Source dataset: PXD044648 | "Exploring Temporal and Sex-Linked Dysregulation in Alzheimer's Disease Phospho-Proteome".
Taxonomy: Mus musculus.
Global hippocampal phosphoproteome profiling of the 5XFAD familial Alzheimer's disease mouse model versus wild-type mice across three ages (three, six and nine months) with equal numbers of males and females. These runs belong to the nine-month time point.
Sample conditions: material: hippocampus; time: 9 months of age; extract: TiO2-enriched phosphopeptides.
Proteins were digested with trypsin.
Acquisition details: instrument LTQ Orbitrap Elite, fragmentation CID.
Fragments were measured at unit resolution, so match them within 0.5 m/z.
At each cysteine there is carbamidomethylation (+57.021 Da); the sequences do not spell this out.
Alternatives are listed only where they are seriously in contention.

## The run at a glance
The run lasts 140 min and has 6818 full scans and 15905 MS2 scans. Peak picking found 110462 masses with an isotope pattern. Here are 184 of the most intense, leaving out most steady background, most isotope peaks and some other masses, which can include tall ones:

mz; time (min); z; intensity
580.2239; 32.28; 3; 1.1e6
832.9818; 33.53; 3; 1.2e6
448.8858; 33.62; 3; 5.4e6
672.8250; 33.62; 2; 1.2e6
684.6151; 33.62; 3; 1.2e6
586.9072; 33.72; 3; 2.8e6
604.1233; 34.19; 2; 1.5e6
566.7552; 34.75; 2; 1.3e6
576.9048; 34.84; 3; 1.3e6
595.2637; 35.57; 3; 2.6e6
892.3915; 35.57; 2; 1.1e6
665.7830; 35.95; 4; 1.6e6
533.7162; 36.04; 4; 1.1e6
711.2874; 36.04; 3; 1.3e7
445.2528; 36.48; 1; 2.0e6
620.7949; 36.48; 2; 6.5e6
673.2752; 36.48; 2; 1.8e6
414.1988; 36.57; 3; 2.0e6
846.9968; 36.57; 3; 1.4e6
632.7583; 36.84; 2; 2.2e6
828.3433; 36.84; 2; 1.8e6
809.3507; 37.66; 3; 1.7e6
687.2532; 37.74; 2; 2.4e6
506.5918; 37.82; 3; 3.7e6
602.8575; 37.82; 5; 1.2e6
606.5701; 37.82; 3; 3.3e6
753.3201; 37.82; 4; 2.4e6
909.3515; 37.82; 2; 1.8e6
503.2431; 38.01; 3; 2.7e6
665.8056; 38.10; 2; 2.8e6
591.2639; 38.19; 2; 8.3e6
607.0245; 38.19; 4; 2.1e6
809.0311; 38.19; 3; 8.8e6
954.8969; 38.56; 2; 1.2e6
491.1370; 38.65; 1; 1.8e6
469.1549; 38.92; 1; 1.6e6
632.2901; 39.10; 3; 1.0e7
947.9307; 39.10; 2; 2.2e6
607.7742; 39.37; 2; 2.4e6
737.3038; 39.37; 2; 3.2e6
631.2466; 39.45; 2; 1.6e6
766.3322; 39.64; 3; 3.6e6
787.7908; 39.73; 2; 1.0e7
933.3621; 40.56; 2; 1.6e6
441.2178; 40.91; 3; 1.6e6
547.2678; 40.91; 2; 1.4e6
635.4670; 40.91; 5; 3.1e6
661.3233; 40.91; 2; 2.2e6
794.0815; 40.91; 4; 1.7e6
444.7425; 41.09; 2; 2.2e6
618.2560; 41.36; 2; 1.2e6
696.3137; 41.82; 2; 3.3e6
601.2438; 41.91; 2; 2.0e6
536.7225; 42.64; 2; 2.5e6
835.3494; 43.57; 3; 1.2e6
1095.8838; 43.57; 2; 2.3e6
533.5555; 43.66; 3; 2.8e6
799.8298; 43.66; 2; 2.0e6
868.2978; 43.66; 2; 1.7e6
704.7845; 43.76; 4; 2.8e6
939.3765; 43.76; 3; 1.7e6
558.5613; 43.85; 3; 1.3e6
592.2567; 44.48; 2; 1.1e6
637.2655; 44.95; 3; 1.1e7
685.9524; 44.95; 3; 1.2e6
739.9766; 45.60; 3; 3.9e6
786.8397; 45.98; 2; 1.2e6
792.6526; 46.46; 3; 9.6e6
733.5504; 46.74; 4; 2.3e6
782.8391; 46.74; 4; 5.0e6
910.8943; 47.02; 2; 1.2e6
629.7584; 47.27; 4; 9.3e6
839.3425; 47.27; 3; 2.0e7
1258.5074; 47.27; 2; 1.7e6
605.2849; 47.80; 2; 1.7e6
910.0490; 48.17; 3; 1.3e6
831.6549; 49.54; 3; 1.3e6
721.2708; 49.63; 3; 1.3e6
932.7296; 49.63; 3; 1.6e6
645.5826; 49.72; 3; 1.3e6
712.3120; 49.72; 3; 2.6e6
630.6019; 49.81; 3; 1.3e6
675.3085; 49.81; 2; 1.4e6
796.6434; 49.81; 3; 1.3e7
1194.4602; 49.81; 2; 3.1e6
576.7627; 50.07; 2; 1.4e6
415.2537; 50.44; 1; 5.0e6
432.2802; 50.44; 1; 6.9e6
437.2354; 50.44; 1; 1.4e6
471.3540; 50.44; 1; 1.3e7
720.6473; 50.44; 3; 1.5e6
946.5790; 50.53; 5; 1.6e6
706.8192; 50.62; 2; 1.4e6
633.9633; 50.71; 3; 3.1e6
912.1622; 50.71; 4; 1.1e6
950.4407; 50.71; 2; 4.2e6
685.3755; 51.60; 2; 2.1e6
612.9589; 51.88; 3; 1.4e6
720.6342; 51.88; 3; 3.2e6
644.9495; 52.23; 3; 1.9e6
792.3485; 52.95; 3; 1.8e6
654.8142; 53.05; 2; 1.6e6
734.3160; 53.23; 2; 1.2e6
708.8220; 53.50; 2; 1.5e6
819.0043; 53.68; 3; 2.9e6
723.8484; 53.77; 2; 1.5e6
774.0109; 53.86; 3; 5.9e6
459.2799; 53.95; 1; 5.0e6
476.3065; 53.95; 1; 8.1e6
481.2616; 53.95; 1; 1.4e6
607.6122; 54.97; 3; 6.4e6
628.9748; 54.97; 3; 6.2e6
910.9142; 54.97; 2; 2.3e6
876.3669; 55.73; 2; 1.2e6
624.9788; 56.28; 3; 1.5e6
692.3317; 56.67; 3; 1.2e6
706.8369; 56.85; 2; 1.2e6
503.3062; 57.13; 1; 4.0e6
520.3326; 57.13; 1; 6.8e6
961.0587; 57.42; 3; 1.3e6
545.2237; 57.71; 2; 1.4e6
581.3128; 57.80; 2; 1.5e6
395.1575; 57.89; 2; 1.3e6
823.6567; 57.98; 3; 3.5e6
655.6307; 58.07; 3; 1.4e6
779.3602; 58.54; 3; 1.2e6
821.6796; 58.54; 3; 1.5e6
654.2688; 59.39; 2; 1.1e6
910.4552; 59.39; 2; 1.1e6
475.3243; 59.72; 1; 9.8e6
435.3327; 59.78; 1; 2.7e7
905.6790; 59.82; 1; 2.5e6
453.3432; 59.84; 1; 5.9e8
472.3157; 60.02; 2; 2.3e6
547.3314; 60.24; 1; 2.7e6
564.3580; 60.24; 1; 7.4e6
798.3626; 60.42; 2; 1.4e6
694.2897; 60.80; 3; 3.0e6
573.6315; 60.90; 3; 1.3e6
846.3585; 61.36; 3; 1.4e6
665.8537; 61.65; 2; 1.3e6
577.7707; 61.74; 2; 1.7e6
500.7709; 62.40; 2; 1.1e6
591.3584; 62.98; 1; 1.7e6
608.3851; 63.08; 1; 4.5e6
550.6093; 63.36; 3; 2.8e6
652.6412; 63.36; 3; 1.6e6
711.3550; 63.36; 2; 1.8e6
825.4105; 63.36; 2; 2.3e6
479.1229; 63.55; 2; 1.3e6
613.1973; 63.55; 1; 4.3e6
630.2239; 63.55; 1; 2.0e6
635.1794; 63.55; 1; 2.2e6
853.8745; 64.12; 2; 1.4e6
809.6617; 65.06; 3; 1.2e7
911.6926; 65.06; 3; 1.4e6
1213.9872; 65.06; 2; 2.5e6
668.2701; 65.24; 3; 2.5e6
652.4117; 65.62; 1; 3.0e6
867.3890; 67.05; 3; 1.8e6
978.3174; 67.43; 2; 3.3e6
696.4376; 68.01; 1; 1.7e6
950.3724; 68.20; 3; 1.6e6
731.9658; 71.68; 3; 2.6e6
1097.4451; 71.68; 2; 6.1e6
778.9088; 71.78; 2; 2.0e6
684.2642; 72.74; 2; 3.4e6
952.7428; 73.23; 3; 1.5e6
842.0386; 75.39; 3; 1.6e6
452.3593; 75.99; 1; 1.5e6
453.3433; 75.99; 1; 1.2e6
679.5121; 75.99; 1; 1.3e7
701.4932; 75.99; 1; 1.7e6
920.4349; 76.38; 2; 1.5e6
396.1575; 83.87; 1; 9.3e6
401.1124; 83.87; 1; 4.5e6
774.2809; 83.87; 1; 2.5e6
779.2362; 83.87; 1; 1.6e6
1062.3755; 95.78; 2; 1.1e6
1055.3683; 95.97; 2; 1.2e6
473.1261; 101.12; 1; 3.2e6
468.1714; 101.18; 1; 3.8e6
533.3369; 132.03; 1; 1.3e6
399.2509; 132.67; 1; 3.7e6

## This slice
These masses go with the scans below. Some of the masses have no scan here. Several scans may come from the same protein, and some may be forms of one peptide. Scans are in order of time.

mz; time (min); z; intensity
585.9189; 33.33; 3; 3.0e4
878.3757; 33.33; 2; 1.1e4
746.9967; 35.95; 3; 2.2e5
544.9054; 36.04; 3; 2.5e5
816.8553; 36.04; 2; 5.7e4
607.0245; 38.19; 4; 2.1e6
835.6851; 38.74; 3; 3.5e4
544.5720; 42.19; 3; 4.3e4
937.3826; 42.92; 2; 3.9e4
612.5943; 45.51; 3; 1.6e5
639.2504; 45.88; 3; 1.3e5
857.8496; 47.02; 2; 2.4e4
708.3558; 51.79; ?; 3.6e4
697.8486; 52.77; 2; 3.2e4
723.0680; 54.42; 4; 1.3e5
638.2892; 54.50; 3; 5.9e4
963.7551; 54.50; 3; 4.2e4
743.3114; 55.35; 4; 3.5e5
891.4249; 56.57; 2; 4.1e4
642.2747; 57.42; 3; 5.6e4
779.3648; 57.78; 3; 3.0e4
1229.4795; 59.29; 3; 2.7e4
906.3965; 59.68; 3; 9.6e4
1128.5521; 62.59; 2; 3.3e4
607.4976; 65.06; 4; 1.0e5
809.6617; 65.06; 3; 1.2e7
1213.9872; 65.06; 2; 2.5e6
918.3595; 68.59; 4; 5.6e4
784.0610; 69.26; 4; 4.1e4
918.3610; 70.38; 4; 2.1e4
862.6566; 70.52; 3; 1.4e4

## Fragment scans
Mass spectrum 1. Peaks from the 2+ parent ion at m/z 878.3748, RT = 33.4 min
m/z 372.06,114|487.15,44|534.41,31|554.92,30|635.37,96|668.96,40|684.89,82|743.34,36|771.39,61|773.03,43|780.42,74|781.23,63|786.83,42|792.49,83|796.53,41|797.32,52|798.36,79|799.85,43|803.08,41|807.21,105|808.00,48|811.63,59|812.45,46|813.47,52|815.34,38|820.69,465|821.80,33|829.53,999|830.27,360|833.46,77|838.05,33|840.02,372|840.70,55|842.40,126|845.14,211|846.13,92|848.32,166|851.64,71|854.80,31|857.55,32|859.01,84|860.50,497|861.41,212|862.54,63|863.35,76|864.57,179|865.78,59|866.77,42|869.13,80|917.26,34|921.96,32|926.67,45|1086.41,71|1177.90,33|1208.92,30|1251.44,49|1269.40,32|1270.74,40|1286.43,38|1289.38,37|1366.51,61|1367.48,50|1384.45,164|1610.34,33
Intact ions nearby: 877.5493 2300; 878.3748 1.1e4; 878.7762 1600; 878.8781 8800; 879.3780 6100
What it could be:
* ATTDNS(ph)PSSKAEDGPAK: 0.85
* ATT(ph)DNSPSSKAEDGPAK: 0.05
Localization is not certain.
From: Neuromodulin (Gap43, P06837)
Ion assignments (best match):
829.53  precursor-H3PO4 2+
1384.45  b13 or y14-H3PO4
372.06  y4
635.37  y13-H3PO4 2+ or b12 2+
792.49  y15 2+
869.13  precursor-H2O 2+
798.36  y8-NH3
1086.41  y11
1366.51  b13-H2O
797.32  y8-H2O
1251.44  b12-H2O
487.15  y5
1286.43  b13-H3PO4
815.34  y8
743.34  y15-H3PO4 2+

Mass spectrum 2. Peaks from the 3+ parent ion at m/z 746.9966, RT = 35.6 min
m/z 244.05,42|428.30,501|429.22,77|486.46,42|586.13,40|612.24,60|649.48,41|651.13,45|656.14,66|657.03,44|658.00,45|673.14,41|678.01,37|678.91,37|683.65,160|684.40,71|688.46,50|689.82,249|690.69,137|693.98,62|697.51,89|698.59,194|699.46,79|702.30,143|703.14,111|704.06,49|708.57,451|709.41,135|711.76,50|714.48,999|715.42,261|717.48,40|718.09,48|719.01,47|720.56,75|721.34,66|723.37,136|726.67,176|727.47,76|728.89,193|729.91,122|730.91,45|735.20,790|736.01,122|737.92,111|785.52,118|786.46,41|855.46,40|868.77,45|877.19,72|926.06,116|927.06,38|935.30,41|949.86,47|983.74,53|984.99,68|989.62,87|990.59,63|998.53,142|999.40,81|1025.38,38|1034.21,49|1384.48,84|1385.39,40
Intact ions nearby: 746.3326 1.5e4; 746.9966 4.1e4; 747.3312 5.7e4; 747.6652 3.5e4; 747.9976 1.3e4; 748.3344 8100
What it could be:
* ATTDNS(ph)PSSKAEDGPAKEEPK: 0.95
From: Neuromodulin (Gap43, P06837)
Ion assignments:
714.48  precursor-H3PO4 3+
428.30  y8 2+
689.82  y19 3+
698.59  b20 3+
998.53  b19 2+
723.37  y20 3+
785.52  y15 2+
926.06  y17 2+
989.62  b19-H2O 2+
1384.48  b13
877.19  y17-H3PO4 2+
984.99  y19-H3PO4 2+
983.74  y18 2+
1034.21  y19 2+
486.46  b10-H3PO4 2+
244.05  y2
1385.39  b13 isotope
855.46  y8

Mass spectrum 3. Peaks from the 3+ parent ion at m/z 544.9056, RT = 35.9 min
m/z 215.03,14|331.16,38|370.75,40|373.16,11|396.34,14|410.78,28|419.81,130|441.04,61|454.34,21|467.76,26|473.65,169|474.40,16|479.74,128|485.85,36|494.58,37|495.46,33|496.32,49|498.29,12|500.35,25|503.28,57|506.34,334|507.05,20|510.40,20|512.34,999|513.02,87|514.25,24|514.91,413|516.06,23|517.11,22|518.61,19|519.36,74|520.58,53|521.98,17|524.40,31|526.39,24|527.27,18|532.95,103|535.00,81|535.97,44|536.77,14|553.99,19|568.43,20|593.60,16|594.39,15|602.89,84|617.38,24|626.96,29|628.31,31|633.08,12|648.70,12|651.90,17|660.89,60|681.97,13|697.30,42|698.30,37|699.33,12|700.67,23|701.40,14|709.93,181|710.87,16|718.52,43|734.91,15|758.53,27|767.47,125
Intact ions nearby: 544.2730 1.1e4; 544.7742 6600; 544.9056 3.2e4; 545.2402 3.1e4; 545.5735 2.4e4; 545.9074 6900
What it could be:
* VDGKLDS(ph)PSRS(ph)PSK: 0.85
* VDGKLDS(ph)PS(ph)RSPSK: 0.05
* VDGKLDSPS(ph)RS(ph)PSK: 0.05
Localization is not certain.
From: Phospholipid transfer protein C2CD2L (C2cd2l, Q80X80)
Ion assignments (best match):
512.34  precursor-H3PO4 3+
709.93  y12 2+
473.65  y12 3+
419.81  y7 2+
767.47  y13 2+
602.89  b11-H3PO4 2+
519.36  b10-H3PO4 2+
660.89  y12-H3PO4 2+
503.28  y8 2+
718.52  y13-H3PO4 2+
697.30  b7-H3PO4
370.75  y7-H3PO4 2+
331.16  y3
628.31  b6
617.38  y10 2+
454.34  y8-H3PO4 2+

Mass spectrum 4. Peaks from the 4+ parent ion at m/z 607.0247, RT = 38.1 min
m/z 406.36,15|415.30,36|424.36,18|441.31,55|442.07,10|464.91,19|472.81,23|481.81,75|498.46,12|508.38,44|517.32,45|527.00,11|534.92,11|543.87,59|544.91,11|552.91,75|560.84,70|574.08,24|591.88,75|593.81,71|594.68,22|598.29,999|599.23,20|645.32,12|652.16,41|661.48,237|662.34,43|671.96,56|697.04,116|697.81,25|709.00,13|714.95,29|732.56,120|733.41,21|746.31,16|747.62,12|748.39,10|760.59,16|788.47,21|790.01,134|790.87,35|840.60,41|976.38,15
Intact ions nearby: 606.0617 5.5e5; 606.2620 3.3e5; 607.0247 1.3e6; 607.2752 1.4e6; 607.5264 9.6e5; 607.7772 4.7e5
What it could be:
* KEGDGSATTDAAPATS(ph)PKAEEPSK: 0.70
* KEGDGSATTDAAPATSPKAEEPS(ph)K: 0.10
* KEGDGSATTDAAPAT(ph)SPKAEEPSK: 0.05
Localization is not certain.
From: Neuromodulin (Gap43, P06837)
Ion assignments (best match):
661.48  y12 2+
790.01  y15 2+
732.56  y14 2+
697.04  y13 2+
552.91  b12 2+
517.32  b11 2+
840.60  y16 2+
788.47  y7

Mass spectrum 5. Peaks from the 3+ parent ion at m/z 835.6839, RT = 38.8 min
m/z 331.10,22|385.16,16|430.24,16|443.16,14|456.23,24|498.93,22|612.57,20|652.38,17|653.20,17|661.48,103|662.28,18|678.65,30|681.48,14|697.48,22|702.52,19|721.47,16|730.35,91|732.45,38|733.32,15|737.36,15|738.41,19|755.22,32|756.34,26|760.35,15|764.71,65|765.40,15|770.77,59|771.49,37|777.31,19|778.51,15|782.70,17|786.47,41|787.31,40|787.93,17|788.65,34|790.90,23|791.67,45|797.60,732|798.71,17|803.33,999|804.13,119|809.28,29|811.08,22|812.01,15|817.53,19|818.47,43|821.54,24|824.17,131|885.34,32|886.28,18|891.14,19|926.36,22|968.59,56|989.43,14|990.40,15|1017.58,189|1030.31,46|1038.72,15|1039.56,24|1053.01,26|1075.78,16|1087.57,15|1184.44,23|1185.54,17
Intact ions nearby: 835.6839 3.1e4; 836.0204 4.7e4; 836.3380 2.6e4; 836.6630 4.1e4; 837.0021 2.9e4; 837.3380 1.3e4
What it could be:
* KEGDGS(ph)ATTDAAPATS(ph)PKAEEPSK: 0.80
* KEGDGS(ph)ATTDAAPAT(ph)SPKAEEPSK: 0.10
* KEGDGSAT(ph)TDAAPATS(ph)PKAEEPSK: 0.05
Localization is not certain.
From: Neuromodulin (Gap43, P06837)
Ion assignments (best match):
803.33  precursor-H3PO4 3+
661.48  y12 2+
791.67  y16-H3PO4 2+
732.45  y14 2+
771.49  y7-NH3
885.34  y8
678.65  b15-H3PO4 2+
809.28  b8-NH3
1184.44  b12
926.36  y18 2+
886.28  y8 isotope
1185.54  b12 isotope

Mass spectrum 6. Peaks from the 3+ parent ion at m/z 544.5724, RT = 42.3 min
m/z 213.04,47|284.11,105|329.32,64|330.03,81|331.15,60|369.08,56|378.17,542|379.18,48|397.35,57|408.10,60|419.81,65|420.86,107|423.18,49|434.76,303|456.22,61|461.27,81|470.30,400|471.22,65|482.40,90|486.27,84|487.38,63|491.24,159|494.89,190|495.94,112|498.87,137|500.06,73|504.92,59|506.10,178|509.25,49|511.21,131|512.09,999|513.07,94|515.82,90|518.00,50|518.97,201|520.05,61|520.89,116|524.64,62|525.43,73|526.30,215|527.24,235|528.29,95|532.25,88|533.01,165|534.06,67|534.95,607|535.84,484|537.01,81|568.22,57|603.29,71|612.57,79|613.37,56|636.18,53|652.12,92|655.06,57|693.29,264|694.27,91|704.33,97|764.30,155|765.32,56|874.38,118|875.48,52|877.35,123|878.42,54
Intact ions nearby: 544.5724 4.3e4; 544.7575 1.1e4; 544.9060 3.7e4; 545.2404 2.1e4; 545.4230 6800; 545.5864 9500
What it could be:
* RRS(ph)CDLAGVETCK: 0.99
From: Leucine carboxyl methyltransferase 1 (Lcmt1, A2RTH5)
Ion assignments:
512.09  precursor-H3PO4 3+
378.17  b5 2+
470.30  b7 2+
434.76  b6 2+
693.29  y6
764.30  y7
498.87  b8 2+
877.35  y8
461.27  b7-H2O 2+
329.32  b5-H3PO4 2+
408.10  y3
765.32  y7 isotope
878.42  y8 isotope
636.18  y5

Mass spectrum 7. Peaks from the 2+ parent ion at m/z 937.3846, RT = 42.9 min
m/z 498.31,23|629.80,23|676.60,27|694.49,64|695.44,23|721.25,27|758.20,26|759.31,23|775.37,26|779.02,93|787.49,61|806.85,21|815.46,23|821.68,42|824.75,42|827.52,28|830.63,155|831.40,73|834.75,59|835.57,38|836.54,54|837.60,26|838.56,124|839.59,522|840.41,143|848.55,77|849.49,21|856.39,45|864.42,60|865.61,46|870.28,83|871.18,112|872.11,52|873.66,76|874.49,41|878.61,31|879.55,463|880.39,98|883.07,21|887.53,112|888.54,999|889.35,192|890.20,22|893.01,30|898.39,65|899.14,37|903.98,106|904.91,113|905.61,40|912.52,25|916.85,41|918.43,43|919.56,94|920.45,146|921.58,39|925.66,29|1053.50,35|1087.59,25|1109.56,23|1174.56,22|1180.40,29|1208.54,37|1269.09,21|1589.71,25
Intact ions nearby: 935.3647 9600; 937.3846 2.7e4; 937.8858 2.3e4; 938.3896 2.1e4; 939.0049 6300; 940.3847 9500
What it could be:
* SDDS(ph)KSSS(ph)PEPVTHLK: 0.55
* S(ph)DDSKSSS(ph)PEPVTHLK: 0.20
* SDDSKS(ph)SS(ph)PEPVTHLK: 0.10
* SDDS(ph)KSS(ph)SPEPVTHLK: 0.05
Localization is not certain.
From: Rho GTPase-activating protein 1 (Arhgap1, Q5FWK3)
Ion assignments (best match):
888.54  precursor-H3PO4 2+
920.45  y8
779.02  y13 2+
694.49  y6
836.54  y14 2+
856.39  b8-H3PO4
921.58  y8 isotope
1180.40  b10
676.60  y6-H2O
1087.59  y9
815.46  b15-H3PO4 2+
498.31  y4
1174.56  y10

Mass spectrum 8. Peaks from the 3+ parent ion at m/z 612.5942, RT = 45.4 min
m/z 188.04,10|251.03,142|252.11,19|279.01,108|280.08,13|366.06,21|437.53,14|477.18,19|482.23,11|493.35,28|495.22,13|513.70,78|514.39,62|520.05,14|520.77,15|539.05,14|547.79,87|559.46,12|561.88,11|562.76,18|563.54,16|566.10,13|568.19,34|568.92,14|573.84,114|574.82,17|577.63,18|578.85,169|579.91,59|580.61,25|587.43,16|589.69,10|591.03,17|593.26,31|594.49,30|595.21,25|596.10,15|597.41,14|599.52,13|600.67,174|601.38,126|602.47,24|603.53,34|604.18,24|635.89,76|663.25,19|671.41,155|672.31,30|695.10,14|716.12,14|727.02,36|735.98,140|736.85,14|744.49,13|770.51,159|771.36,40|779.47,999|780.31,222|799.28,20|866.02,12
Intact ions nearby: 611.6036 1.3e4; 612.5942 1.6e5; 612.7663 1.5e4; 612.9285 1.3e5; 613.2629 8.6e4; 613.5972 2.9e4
What it could be:
* DYSEADGLSERTT(ph)PSK: 0.35
* DYSEADGLSERT(ph)TPSK: 0.20
* DYSEADGLSERTTPS(ph)K: 0.15
* DYSEADGLS(ph)ERTTPSK: 0.15
Localization is not certain.
From: Erythrocyte membrane protein band 4.1 like 1 (Epb41l1, E9PV14)
Ion assignments (best match):
779.47  y14 2+
770.51  y14-H2O 2+
671.41  y6-H3PO4 or y12 2+
251.03  a2
735.98  y13 2+
279.01  b2
635.89  y11 2+
493.35  y8 2+
595.21  y5-H2O
366.06  b3

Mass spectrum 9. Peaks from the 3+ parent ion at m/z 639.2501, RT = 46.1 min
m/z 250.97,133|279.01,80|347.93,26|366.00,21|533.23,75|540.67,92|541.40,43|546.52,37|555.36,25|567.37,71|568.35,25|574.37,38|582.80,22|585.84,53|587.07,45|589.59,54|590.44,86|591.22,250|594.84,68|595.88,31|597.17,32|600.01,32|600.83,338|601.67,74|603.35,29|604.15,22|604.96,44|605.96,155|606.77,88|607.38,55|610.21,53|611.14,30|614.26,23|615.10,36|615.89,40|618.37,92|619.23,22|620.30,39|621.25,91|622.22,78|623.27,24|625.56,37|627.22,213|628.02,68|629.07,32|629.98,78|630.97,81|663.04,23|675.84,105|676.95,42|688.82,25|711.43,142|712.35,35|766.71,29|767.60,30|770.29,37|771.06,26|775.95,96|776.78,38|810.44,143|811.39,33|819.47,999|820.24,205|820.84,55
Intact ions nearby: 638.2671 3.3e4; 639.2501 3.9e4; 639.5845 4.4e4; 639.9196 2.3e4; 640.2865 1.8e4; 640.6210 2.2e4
What it could be:
* DYSEADGLS(ph)ERTT(ph)PSK: 0.30
* DYSEADGLSERTT(ph)PS(ph)K: 0.25
* DYSEADGLS(ph)ERTTPS(ph)K: 0.20
* DYSEADGLSERT(ph)T(ph)PSK: 0.10
Localization is not certain.
From: Erythrocyte membrane protein band 4.1 like 1 (Epb41l1, E9PV14)
Ion assignments (best match):
819.47  y14 2+
600.83  y15 3+
810.44  y14-H2O 2+
711.43  y12 2+
250.97  a2
675.84  y11 2+
775.95  y13 2+
618.37  y10 2+
540.67  y9-H3PO4 2+ or y14-H2O 3+
279.01  b2
603.35  b11-H3PO4 2+
366.00  b3

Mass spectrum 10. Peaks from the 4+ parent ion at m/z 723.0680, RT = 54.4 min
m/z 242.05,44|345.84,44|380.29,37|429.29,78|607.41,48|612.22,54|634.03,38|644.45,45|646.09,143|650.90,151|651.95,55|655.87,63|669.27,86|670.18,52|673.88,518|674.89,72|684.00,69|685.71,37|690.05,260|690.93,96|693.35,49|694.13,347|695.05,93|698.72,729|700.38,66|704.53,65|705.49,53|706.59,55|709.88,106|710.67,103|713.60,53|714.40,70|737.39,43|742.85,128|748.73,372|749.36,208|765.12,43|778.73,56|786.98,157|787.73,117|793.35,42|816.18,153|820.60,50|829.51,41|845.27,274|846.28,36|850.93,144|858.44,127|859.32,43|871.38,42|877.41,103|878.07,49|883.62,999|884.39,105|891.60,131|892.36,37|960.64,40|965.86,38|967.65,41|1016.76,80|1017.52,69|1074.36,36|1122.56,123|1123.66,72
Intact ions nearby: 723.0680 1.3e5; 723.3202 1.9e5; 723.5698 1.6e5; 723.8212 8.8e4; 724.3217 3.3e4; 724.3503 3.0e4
What it could be:
* LQDSSDPDTGSEEEVSSRLS(ph)PPHSPR: 0.90
From: Rho guanine nucleotide exchange factor 2 (Arhgef2, Q60875)
Ion assignments:
883.62  y24 3+
698.72  precursor-H3PO4 4+
748.73  y20 3+
845.27  y23 3+ or y15-H3PO4 2+
690.05  y6
786.98  y21 3+
816.18  y22 3+
650.90  y11 2+
646.09  b6
1122.56  y20 2+
690.93  y6 isotope
1016.76  b19 2+ or y18 2+
242.05  b2
965.86  y17 2+

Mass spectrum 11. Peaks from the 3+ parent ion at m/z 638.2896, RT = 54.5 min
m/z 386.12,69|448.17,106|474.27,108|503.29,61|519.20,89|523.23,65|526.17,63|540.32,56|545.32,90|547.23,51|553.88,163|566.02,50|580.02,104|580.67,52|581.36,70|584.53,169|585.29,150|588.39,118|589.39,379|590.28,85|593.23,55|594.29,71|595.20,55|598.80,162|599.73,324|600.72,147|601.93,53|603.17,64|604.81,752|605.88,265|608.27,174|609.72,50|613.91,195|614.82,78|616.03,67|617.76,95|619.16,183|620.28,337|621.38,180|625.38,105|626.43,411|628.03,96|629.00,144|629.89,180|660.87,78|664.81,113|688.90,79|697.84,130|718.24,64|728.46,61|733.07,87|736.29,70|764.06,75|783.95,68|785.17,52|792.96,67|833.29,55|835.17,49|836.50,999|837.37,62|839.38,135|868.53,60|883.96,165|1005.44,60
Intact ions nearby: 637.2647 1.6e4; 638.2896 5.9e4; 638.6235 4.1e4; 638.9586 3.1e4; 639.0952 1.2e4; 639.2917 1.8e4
What it could be:
* (ac)-AQPSS(ph)PGGEGPQLGAAGGPR: 0.75
* (ac)-AQPS(ph)SPGGEGPQLGAAGGPR: 0.15
Localization is not certain.
From: Spire type actin nucleation factor 1 (Spire1, A0A5H1ZRL1)
Ion assignments (best match):
836.50  y18 2+
608.27  b12 2+
664.81  b13 2+
660.87  y15 2+
386.12  y4
792.96  b17 2+
593.23  b5

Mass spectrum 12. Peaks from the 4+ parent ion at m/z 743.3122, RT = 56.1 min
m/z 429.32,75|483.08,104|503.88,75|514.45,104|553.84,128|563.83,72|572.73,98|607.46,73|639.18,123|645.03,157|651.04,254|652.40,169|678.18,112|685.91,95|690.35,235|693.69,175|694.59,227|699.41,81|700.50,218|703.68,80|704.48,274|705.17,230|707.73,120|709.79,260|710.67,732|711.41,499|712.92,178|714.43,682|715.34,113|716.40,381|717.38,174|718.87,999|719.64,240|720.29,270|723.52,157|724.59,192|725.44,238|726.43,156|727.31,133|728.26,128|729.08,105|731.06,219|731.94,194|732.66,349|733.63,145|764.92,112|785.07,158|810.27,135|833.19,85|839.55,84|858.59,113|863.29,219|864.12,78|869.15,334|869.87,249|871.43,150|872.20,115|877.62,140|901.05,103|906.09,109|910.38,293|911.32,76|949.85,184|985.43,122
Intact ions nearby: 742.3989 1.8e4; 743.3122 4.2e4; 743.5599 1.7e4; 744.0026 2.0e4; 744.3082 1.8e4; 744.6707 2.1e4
What it could be: unknown

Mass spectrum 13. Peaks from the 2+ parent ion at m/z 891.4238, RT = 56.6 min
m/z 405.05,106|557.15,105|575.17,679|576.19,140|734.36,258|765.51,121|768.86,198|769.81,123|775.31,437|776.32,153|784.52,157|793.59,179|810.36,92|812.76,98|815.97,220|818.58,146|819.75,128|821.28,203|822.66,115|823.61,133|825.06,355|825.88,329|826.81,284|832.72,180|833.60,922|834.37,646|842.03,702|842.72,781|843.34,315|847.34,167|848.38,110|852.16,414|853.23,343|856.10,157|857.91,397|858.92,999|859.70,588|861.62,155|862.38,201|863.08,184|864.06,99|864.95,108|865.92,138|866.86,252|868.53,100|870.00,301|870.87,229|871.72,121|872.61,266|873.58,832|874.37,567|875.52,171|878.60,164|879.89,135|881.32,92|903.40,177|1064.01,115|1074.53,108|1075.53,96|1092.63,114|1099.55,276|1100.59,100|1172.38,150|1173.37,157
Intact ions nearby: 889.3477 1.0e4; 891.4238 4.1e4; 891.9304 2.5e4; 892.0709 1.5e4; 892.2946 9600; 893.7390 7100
What it could be:
* QSVGSGS(ph)PVQTVGLETR: 0.55
* QSVGS(ph)GSPVQTVGLETR: 0.25
* QS(ph)VGSGSPVQTVGLETR: 0.05
Localization is not certain.
From: Adenomatous polyposis coli protein (Apc, Q61315)
Ion assignments (best match):
842.72  precursor-H3PO4 2+
575.17  y5
775.31  y7
1099.55  y10
734.36  y14 2+
903.40  y8
776.32  y7 isotope
576.19  y5 isotope
405.05  y3
1100.59  y10 isotope

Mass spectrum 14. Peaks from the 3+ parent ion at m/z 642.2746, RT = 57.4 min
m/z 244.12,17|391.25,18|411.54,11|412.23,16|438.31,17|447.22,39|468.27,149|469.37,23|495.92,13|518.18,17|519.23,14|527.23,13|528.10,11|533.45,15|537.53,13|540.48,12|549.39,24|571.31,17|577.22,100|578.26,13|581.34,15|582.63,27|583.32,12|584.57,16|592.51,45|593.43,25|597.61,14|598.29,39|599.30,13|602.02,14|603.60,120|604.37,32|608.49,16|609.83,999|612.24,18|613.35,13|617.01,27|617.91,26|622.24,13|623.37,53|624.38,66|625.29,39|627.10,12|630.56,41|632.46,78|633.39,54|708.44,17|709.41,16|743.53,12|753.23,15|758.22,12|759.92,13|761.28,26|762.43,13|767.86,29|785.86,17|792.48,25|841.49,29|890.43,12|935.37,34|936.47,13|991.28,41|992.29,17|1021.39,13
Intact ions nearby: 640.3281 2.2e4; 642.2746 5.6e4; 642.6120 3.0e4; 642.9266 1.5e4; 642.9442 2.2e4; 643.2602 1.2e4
What it could be:
* S(ph)RSVDKS(ph)DEELQFPK: 0.75
* SRS(ph)VDKS(ph)DEELQFPK: 0.25
Localization is not certain.
From: Spire type actin nucleation factor 1 (Spire1, A0A5H1ZRL1)
Ion assignments (best match):
609.83  precursor-H3PO4 3+
632.46  y5
598.29  b10-H3PO4 2+
767.86  b12 2+
582.63  b9 2+
761.28  y6
762.43  y6 isotope

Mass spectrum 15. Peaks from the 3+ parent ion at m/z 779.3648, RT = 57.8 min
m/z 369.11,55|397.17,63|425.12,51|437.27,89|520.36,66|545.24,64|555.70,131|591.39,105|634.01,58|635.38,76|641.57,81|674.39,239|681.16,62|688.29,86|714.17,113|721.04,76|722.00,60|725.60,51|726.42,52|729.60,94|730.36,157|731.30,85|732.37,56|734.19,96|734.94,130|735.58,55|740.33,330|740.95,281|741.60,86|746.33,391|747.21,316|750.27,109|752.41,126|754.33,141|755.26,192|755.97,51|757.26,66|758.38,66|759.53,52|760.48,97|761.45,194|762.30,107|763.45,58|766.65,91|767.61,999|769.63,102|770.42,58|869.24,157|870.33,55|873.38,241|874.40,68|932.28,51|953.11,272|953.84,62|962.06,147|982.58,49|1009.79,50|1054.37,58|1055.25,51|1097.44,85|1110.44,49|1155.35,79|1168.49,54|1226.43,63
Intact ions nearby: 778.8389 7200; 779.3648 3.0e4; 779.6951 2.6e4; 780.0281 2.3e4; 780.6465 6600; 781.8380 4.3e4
What it could be:
* QADVPAAVTDAAATT(ph)PAAEDAATK: 0.80
* QADVPAAVTDAAAT(ph)TPAAEDAATK: 0.05
Localization is not certain.
From: Neuromodulin (Gap43, P06837)
Ion assignments (best match):
767.61  b17-H3PO4 2+
746.33  precursor-H3PO4 3+
953.11  y20-H2O 2+
873.38  y9
962.06  y20 2+
555.70  b12 2+
752.41  b8
591.39  b13 2+
437.27  y9 2+
688.29  y7-NH3
1155.35  y11
635.38  b7-H2O
874.40  y9 isotope
397.17  b4-NH3
1226.43  y12
1054.37  y10
1110.44  b12

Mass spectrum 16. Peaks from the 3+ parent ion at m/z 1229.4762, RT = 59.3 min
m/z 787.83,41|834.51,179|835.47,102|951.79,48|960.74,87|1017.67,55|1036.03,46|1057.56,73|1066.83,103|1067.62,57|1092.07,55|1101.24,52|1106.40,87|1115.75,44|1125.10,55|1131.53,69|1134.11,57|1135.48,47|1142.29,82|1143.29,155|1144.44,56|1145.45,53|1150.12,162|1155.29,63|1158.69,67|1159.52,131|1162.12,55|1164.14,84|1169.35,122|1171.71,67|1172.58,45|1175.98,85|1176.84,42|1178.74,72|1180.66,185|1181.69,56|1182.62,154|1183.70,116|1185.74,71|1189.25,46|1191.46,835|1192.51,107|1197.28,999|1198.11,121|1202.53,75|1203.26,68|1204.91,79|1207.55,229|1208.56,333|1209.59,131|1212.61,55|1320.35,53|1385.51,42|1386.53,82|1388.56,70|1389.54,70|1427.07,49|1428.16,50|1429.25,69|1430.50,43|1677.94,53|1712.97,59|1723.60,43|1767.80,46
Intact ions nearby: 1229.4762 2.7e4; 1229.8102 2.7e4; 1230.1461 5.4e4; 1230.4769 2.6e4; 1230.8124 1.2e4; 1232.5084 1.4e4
What it could be:
* GPSSQEDESGGLEDS(ph)PDRGACST(ph)PEM(ox)PQFESVK: 0.45
* GPSSQEDESGGLEDS(ph)PDRGACS(ph)TPEM(ox)PQFESVK: 0.35
* GPSSQEDESGGLEDSPDRGACS(ph)T(ph)PEM(ox)PQFESVK: 0.05
Localization is not certain.
From: Erythrocyte membrane protein band 4.1 like 1 (Epb41l1, E9PV14)
Ion assignments (best match):
1197.28  precursor-H3PO4 3+
1191.46  b23-H3PO4 2+
1207.55  y10 or y20 2+
834.51  y7
1150.12  y19 2+ or b22 2+
1066.83  y18 2+
960.74  y16 2+
1106.40  b21 2+
1429.25  y25 2+
1158.69  y20-H3PO4 2+
1767.80  b17
1385.51  y24 2+

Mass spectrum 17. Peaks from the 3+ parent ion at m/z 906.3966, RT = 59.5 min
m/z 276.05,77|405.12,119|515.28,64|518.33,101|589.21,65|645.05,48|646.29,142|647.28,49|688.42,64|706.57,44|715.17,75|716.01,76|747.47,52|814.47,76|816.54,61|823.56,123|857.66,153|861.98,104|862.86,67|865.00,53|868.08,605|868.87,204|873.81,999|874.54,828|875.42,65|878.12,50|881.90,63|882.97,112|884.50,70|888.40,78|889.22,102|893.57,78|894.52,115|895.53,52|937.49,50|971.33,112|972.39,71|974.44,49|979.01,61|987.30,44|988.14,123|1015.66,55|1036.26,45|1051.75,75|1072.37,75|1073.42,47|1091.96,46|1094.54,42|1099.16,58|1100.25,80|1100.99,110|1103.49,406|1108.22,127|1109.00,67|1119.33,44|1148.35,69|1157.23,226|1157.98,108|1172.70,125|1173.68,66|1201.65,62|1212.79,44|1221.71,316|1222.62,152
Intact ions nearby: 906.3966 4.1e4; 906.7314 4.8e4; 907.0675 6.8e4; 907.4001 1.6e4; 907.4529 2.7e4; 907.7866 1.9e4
What it could be:
* SDISERPSVDDVESETGS(ph)TGALETR: 0.40
* SDISERPSVDDVESET(ph)GSTGALETR: 0.30
* SDISERPSVDDVES(ph)ETGSTGALETR: 0.15
* SDISERPS(ph)VDDVESETGSTGALETR: 0.05
Localization is not certain.
From: Phospholipid transfer protein C2CD2L (C2cd2l, Q80X80)
Ion assignments (best match):
1103.49  y11-H3PO4
1221.71  b23 2+
1157.23  b22 2+
646.29  y6
1108.22  b22-H3PO4 2+
1172.70  b23-H3PO4 2+
823.56  b15 2+
405.12  y3
971.33  y9
518.33  y4
1100.25  b21 2+
276.05  y2
1072.37  y10
715.17  b13 2+
972.39  y9 isotope
589.21  y5
747.47  y7
974.44  y10-H3PO4
647.28  y6 isotope
1073.42  y10 isotope
1036.26  b19 2+
987.30  b19-H3PO4 2+

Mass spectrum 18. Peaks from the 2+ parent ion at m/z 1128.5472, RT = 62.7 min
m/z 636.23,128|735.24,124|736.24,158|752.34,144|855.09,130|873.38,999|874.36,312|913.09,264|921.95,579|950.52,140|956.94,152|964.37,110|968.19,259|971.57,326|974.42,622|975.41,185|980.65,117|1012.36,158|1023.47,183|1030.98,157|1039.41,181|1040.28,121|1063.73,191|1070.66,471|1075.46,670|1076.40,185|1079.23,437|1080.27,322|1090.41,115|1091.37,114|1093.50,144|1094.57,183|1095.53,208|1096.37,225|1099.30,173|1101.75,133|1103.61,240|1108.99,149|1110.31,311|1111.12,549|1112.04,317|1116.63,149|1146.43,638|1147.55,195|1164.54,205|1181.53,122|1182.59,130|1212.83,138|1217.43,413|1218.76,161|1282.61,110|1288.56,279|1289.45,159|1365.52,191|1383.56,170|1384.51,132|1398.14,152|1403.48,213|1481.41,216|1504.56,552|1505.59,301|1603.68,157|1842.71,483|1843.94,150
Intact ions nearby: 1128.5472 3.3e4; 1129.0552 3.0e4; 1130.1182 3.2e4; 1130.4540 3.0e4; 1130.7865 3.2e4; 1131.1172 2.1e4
What it could be:
* QADVPAAVTDAAATTPAAEDAATK: 0.90
From: Neuromodulin (Gap43, P06837)
Ion assignments:
873.38  y9
1075.46  y11
1146.43  y12
974.42  y10
921.95  y20 2+
1504.56  y16
1842.71  y20
1217.43  y13
971.57  y21 2+
874.36  y9 isotope
1110.31  b12
1505.59  y16 isotope
1288.56  y14
968.19  b10
1403.48  y15
1164.54  b13-NH3
1147.55  y12 isotope
1365.52  b15-H2O
975.41  y10 isotope
1076.40  y11 isotope
1039.41  b11
1383.56  b15
1289.45  y14 isotope
1603.68  y17
1093.50  b12-NH3
752.34  b8
1384.51  b15 isotope
636.23  b7-NH3
735.24  b8-NH3
1181.53  b13
1040.28  b11 isotope
1282.61  b14

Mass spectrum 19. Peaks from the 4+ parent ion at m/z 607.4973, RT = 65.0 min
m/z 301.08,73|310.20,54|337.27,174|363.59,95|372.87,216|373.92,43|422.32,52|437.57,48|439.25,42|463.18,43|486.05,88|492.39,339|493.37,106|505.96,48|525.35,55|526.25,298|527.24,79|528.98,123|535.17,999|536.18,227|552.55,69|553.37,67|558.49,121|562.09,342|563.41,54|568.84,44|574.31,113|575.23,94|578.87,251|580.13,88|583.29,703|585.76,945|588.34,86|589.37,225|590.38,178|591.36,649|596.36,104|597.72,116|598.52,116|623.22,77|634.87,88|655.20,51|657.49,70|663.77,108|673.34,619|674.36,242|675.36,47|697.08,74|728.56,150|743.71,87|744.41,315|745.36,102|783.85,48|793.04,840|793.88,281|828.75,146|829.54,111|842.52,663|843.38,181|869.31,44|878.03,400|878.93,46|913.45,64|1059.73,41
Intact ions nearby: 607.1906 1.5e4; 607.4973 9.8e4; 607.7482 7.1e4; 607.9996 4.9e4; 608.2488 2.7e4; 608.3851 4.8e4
What it could be:
* DGS(ph)PDAPAT(ph)PEKEEVAFSEYK: 0.99
From: Microtubule-associated protein 2 (Map2, P20357)
Ion assignments:
535.17  b10 2+
793.04  b14 2+
583.29  precursor-H3PO4 4+
842.52  b15 2+
673.34  y5
878.03  b16 2+
744.41  y6
526.25  y4
674.36  y5 isotope
372.87  y6 2+
337.27  y5 2+
728.56  y12 2+ or b13 2+
828.75  b16-H3PO4 2+
663.77  b12 2+
745.36  y6 isotope
486.05  y12 3+ or b10-H3PO4 2+
743.71  b14-H3PO4 2+
527.24  y4 isotope
623.22  b6
525.35  b6-H3PO4
310.20  y2
783.85  b14-H2O 2+
439.25  y3
1059.73  b19 2+

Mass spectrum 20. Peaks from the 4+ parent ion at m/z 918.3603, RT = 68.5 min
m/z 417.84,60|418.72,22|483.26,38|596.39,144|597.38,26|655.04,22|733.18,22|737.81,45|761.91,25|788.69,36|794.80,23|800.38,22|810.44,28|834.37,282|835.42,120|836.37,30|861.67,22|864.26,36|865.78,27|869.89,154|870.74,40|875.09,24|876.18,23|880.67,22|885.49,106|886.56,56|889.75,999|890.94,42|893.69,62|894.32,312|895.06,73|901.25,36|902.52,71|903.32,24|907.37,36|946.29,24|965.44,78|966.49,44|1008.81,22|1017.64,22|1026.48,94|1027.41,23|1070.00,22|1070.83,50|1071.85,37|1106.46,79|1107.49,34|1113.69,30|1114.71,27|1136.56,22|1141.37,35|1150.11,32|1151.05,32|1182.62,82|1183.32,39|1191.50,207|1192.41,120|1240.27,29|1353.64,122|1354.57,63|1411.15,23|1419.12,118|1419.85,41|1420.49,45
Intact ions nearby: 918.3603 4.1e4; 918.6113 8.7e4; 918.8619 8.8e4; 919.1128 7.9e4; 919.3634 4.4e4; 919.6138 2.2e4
What it could be:
* GPSSQEDESGGLEDS(ph)PDRGACST(ph)PEMPQFESVK: 0.15
* GPSS(ph)QEDESGGLEDSPDRGACST(ph)PEMPQFESVK: 0.15
* GPS(ph)SQEDESGGLEDSPDRGACST(ph)PEMPQFESVK: 0.15
* GPSSQEDESGGLEDS(ph)PDRGACS(ph)TPEMPQFESVK: 0.10
Localization is not certain.
From: Erythrocyte membrane protein band 4.1 like 1 (Epb41l1, E9PV14), if the peptide is right
Ion assignments (best match):
894.32  precursor-H3PO4 4+
834.37  y7
1191.50  y10
596.39  y10 2+
1353.64  b25 2+
1192.41  y10 isotope
1419.12  b26 2+
1026.48  b20 2+
1106.46  b21 2+
965.44  y8
966.49  y8 isotope

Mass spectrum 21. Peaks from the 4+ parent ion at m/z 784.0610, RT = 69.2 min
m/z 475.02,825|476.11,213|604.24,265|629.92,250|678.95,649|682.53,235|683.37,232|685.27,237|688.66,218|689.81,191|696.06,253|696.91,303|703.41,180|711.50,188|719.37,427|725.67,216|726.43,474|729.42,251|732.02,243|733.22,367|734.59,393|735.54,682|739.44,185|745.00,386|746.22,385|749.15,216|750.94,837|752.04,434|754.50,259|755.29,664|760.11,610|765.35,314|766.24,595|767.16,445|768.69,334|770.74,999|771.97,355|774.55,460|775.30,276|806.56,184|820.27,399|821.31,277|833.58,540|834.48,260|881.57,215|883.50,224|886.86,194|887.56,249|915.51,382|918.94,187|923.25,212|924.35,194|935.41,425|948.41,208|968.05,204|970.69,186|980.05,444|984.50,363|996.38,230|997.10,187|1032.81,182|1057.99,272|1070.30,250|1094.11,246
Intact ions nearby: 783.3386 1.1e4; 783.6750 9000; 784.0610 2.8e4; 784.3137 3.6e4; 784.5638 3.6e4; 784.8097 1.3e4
What it could be:
* EGTQASEGYFS(ph)QSQEEEFAQSEEPCAK: 0.60
* EGTQASEGYFSQS(ph)QEEEFAQSEEPCAK: 0.25
Localization is not certain.
From: Drebrin (Dbn1, Q9QXS6), if the peptide is right
Ion assignments (best match):
475.02  y4
935.41  b17-H3PO4 2+
820.27  y7
733.22  y6
984.50  b17 2+
1057.99  b18 2+
604.24  y5
1070.30  b10
476.11  y4 isotope
923.25  b9
948.41  y8
806.56  b15-H3PO4 2+

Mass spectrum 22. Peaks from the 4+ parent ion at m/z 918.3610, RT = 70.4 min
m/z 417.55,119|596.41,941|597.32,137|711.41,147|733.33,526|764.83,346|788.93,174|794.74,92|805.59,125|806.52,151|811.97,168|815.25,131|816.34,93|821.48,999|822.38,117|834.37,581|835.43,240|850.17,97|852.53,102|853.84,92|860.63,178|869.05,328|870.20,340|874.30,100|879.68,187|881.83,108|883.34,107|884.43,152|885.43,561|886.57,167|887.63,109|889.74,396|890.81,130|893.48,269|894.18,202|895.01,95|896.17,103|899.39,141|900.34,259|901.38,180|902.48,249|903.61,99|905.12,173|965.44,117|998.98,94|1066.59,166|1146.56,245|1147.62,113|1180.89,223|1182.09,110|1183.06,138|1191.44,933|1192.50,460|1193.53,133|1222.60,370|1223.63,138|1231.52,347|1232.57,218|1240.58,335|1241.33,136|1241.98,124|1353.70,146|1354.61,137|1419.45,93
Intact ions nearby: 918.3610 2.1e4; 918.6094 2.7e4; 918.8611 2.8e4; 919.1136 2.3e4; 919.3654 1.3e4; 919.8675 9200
What it could be:
* GPSS(ph)QEDESGGLEDS(ph)PDRGACSTPEMPQFESVK: 0.30
* GPS(ph)SQEDESGGLEDS(ph)PDRGACSTPEMPQFESVK: 0.25
* GPSSQEDES(ph)GGLEDS(ph)PDRGACSTPEMPQFESVK: 0.10
Localization is not certain.
From: Erythrocyte membrane protein band 4.1 like 1 (Epb41l1, E9PV14), if the peptide is right
Ion assignments (best match):
596.41  y10 2+
1191.44  y10
834.37  y7
1192.50  y10 isotope
1231.52  y22-H3PO4 2+ or b23-H2O 2+
1240.58  b23 2+
1146.56  b21 2+
835.43  y7 isotope
894.18  precursor-H3PO4 4+
1066.59  b20 2+
1353.70  b25 2+
899.39  b9-H3PO4
965.44  y8
1419.45  b26 2+

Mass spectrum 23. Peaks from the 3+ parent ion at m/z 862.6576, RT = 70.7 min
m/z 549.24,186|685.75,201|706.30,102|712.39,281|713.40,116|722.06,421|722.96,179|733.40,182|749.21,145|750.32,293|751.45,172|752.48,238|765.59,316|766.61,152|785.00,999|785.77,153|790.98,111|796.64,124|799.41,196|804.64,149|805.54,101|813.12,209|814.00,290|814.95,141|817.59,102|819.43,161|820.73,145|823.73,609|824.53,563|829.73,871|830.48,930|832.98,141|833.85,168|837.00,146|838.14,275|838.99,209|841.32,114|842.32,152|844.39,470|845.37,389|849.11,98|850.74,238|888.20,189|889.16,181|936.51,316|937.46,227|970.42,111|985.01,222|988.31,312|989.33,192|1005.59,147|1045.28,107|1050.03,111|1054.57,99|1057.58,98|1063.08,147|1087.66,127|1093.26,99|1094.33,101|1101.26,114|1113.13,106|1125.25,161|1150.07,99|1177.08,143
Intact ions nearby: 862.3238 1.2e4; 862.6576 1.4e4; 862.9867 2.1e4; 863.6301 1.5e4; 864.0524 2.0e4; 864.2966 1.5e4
What it could be:
* KDS(ph)EGYSES(ph)PDLEFEYADTDK as its M+1 isotope: 0.50
* KDSEGYS(ph)ES(ph)PDLEFEYADTDK as its M+1 isotope: 0.25
* KDS(ph)EGYS(ph)ESPDLEFEYADTDK as its M+1 isotope: 0.10
Localization is not certain.
From: Striatin-interacting protein 1 (Strip1, Q8C079)
Ion assignments (best match):
829.73  precursor-H3PO4 3+
823.73  b14-H3PO4 2+
722.06  y12 2+
988.31  y8
750.32  b13-H3PO4 2+
712.39  y6
685.75  b12-H3PO4 2+
799.41  b13 2+
989.33  y8 isotope
549.24  y5
1063.08  b18-H3PO4 2+
1005.59  b17-H3PO4 2+
749.21  b7-H3PO4
713.40  y6 isotope
841.32  y7
1045.28  b9-H3PO4 or b17-H2O 2+
1054.57  b17 2+

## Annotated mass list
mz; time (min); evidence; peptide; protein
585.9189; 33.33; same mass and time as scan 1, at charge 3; ATTDNS(ph)PSSKAEDGPAK (site uncertain); Gap43
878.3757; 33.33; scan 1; ATTDNS(ph)PSSKAEDGPAK (site uncertain); Gap43
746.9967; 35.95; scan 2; ATTDNS(ph)PSSKAEDGPAKEEPK; Gap43
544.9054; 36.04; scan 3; VDGKLDS(ph)PSRS(ph)PSK (site uncertain); C2cd2l
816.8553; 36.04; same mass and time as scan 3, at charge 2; VDGKLDS(ph)PSRS(ph)PSK (site uncertain); C2cd2l
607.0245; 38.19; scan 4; KEGDGSATTDAAPATS(ph)PKAEEPSK (site uncertain); Gap43
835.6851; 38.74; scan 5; KEGDGS(ph)ATTDAAPATS(ph)PKAEEPSK (site uncertain); Gap43
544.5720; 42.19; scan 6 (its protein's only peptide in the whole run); RRS(ph)CDLAGVETCK; Lcmt1 (rests on one peptide)
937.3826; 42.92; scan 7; SDDS(ph)KSSS(ph)PEPVTHLK (site uncertain); Arhgap1
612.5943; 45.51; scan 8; DYSEADGLSERTT(ph)PSK (site uncertain); Epb41l1
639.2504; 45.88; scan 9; DYSEADGLS(ph)ERTT(ph)PSK (site uncertain); Epb41l1
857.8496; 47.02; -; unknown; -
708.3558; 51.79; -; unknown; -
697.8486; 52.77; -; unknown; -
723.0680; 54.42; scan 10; LQDSSDPDTGSEEEVSSRLS(ph)PPHSPR; Arhgef2
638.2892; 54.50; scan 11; (ac)-AQPSS(ph)PGGEGPQLGAAGGPR (site uncertain); Spire1
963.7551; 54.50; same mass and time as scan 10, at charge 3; LQDSSDPDTGSEEEVSSRLS(ph)PPHSPR; Arhgef2
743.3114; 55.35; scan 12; unknown; -
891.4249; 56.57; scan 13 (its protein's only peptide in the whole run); QSVGSGS(ph)PVQTVGLETR (site uncertain); Apc (rests on one peptide)
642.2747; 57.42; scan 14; S(ph)RSVDKS(ph)DEELQFPK (site uncertain); Spire1
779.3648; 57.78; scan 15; QADVPAAVTDAAATT(ph)PAAEDAATK (site uncertain); Gap43
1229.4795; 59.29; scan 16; GPSSQEDESGGLEDS(ph)PDRGACST(ph)PEM(ox)PQFESVK (site uncertain); Epb41l1
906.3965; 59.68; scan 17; SDISERPSVDDVESETGS(ph)TGALETR (site uncertain); C2cd2l
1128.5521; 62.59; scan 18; QADVPAAVTDAAATTPAAEDAATK; Gap43
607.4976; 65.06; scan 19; DGS(ph)PDAPAT(ph)PEKEEVAFSEYK; Map2
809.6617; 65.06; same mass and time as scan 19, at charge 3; DGS(ph)PDAPAT(ph)PEKEEVAFSEYK; Map2
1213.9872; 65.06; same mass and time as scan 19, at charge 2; DGS(ph)PDAPAT(ph)PEKEEVAFSEYK; Map2
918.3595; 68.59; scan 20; GPSSQEDESGGLEDS(ph)PDRGACST(ph)PEMPQFESVK (only a guess); Epb41l1, if the peptide is right
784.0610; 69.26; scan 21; EGTQASEGYFS(ph)QSQEEEFAQSEEPCAK (uncertain); Dbn1, if the peptide is right
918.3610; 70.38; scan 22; GPSS(ph)QEDESGGLEDS(ph)PDRGACSTPEMPQFESVK (only a guess); Epb41l1, if the peptide is right
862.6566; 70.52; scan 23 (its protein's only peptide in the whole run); KDS(ph)EGYSES(ph)PDLEFEYADTDK as its M+1 isotope (site uncertain); Strip1 (rests on one peptide)

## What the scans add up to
- Scans 1, 2, 4, 5, 15 and 18: 4 peptides of Neuromodulin (Gap43, P06837). These scans cover residues 81-104 and 137-181 of its 227 residues.
- Scans 3 and 17: 2 peptides of Phospholipid transfer protein C2CD2L (C2cd2l, Q80X80). These scans cover residues 458-471 and 606-630 of its 706 residues.
- Scans 8, 9 and 16: 2 peptides of Erythrocyte membrane protein band 4.1 like 1 (Epb41l1, E9PV14). These scans cover residues 67-82 and 1340-1372 of its 1556 residues. Scans 20 and 22 may belong here too.
- Scans 11 and 14: 2 peptides of Spire type actin nucleation factor 1 (Spire1, A0A5H1ZRL1). These scans cover residues 2-21 and 663-677 of its 743 residues.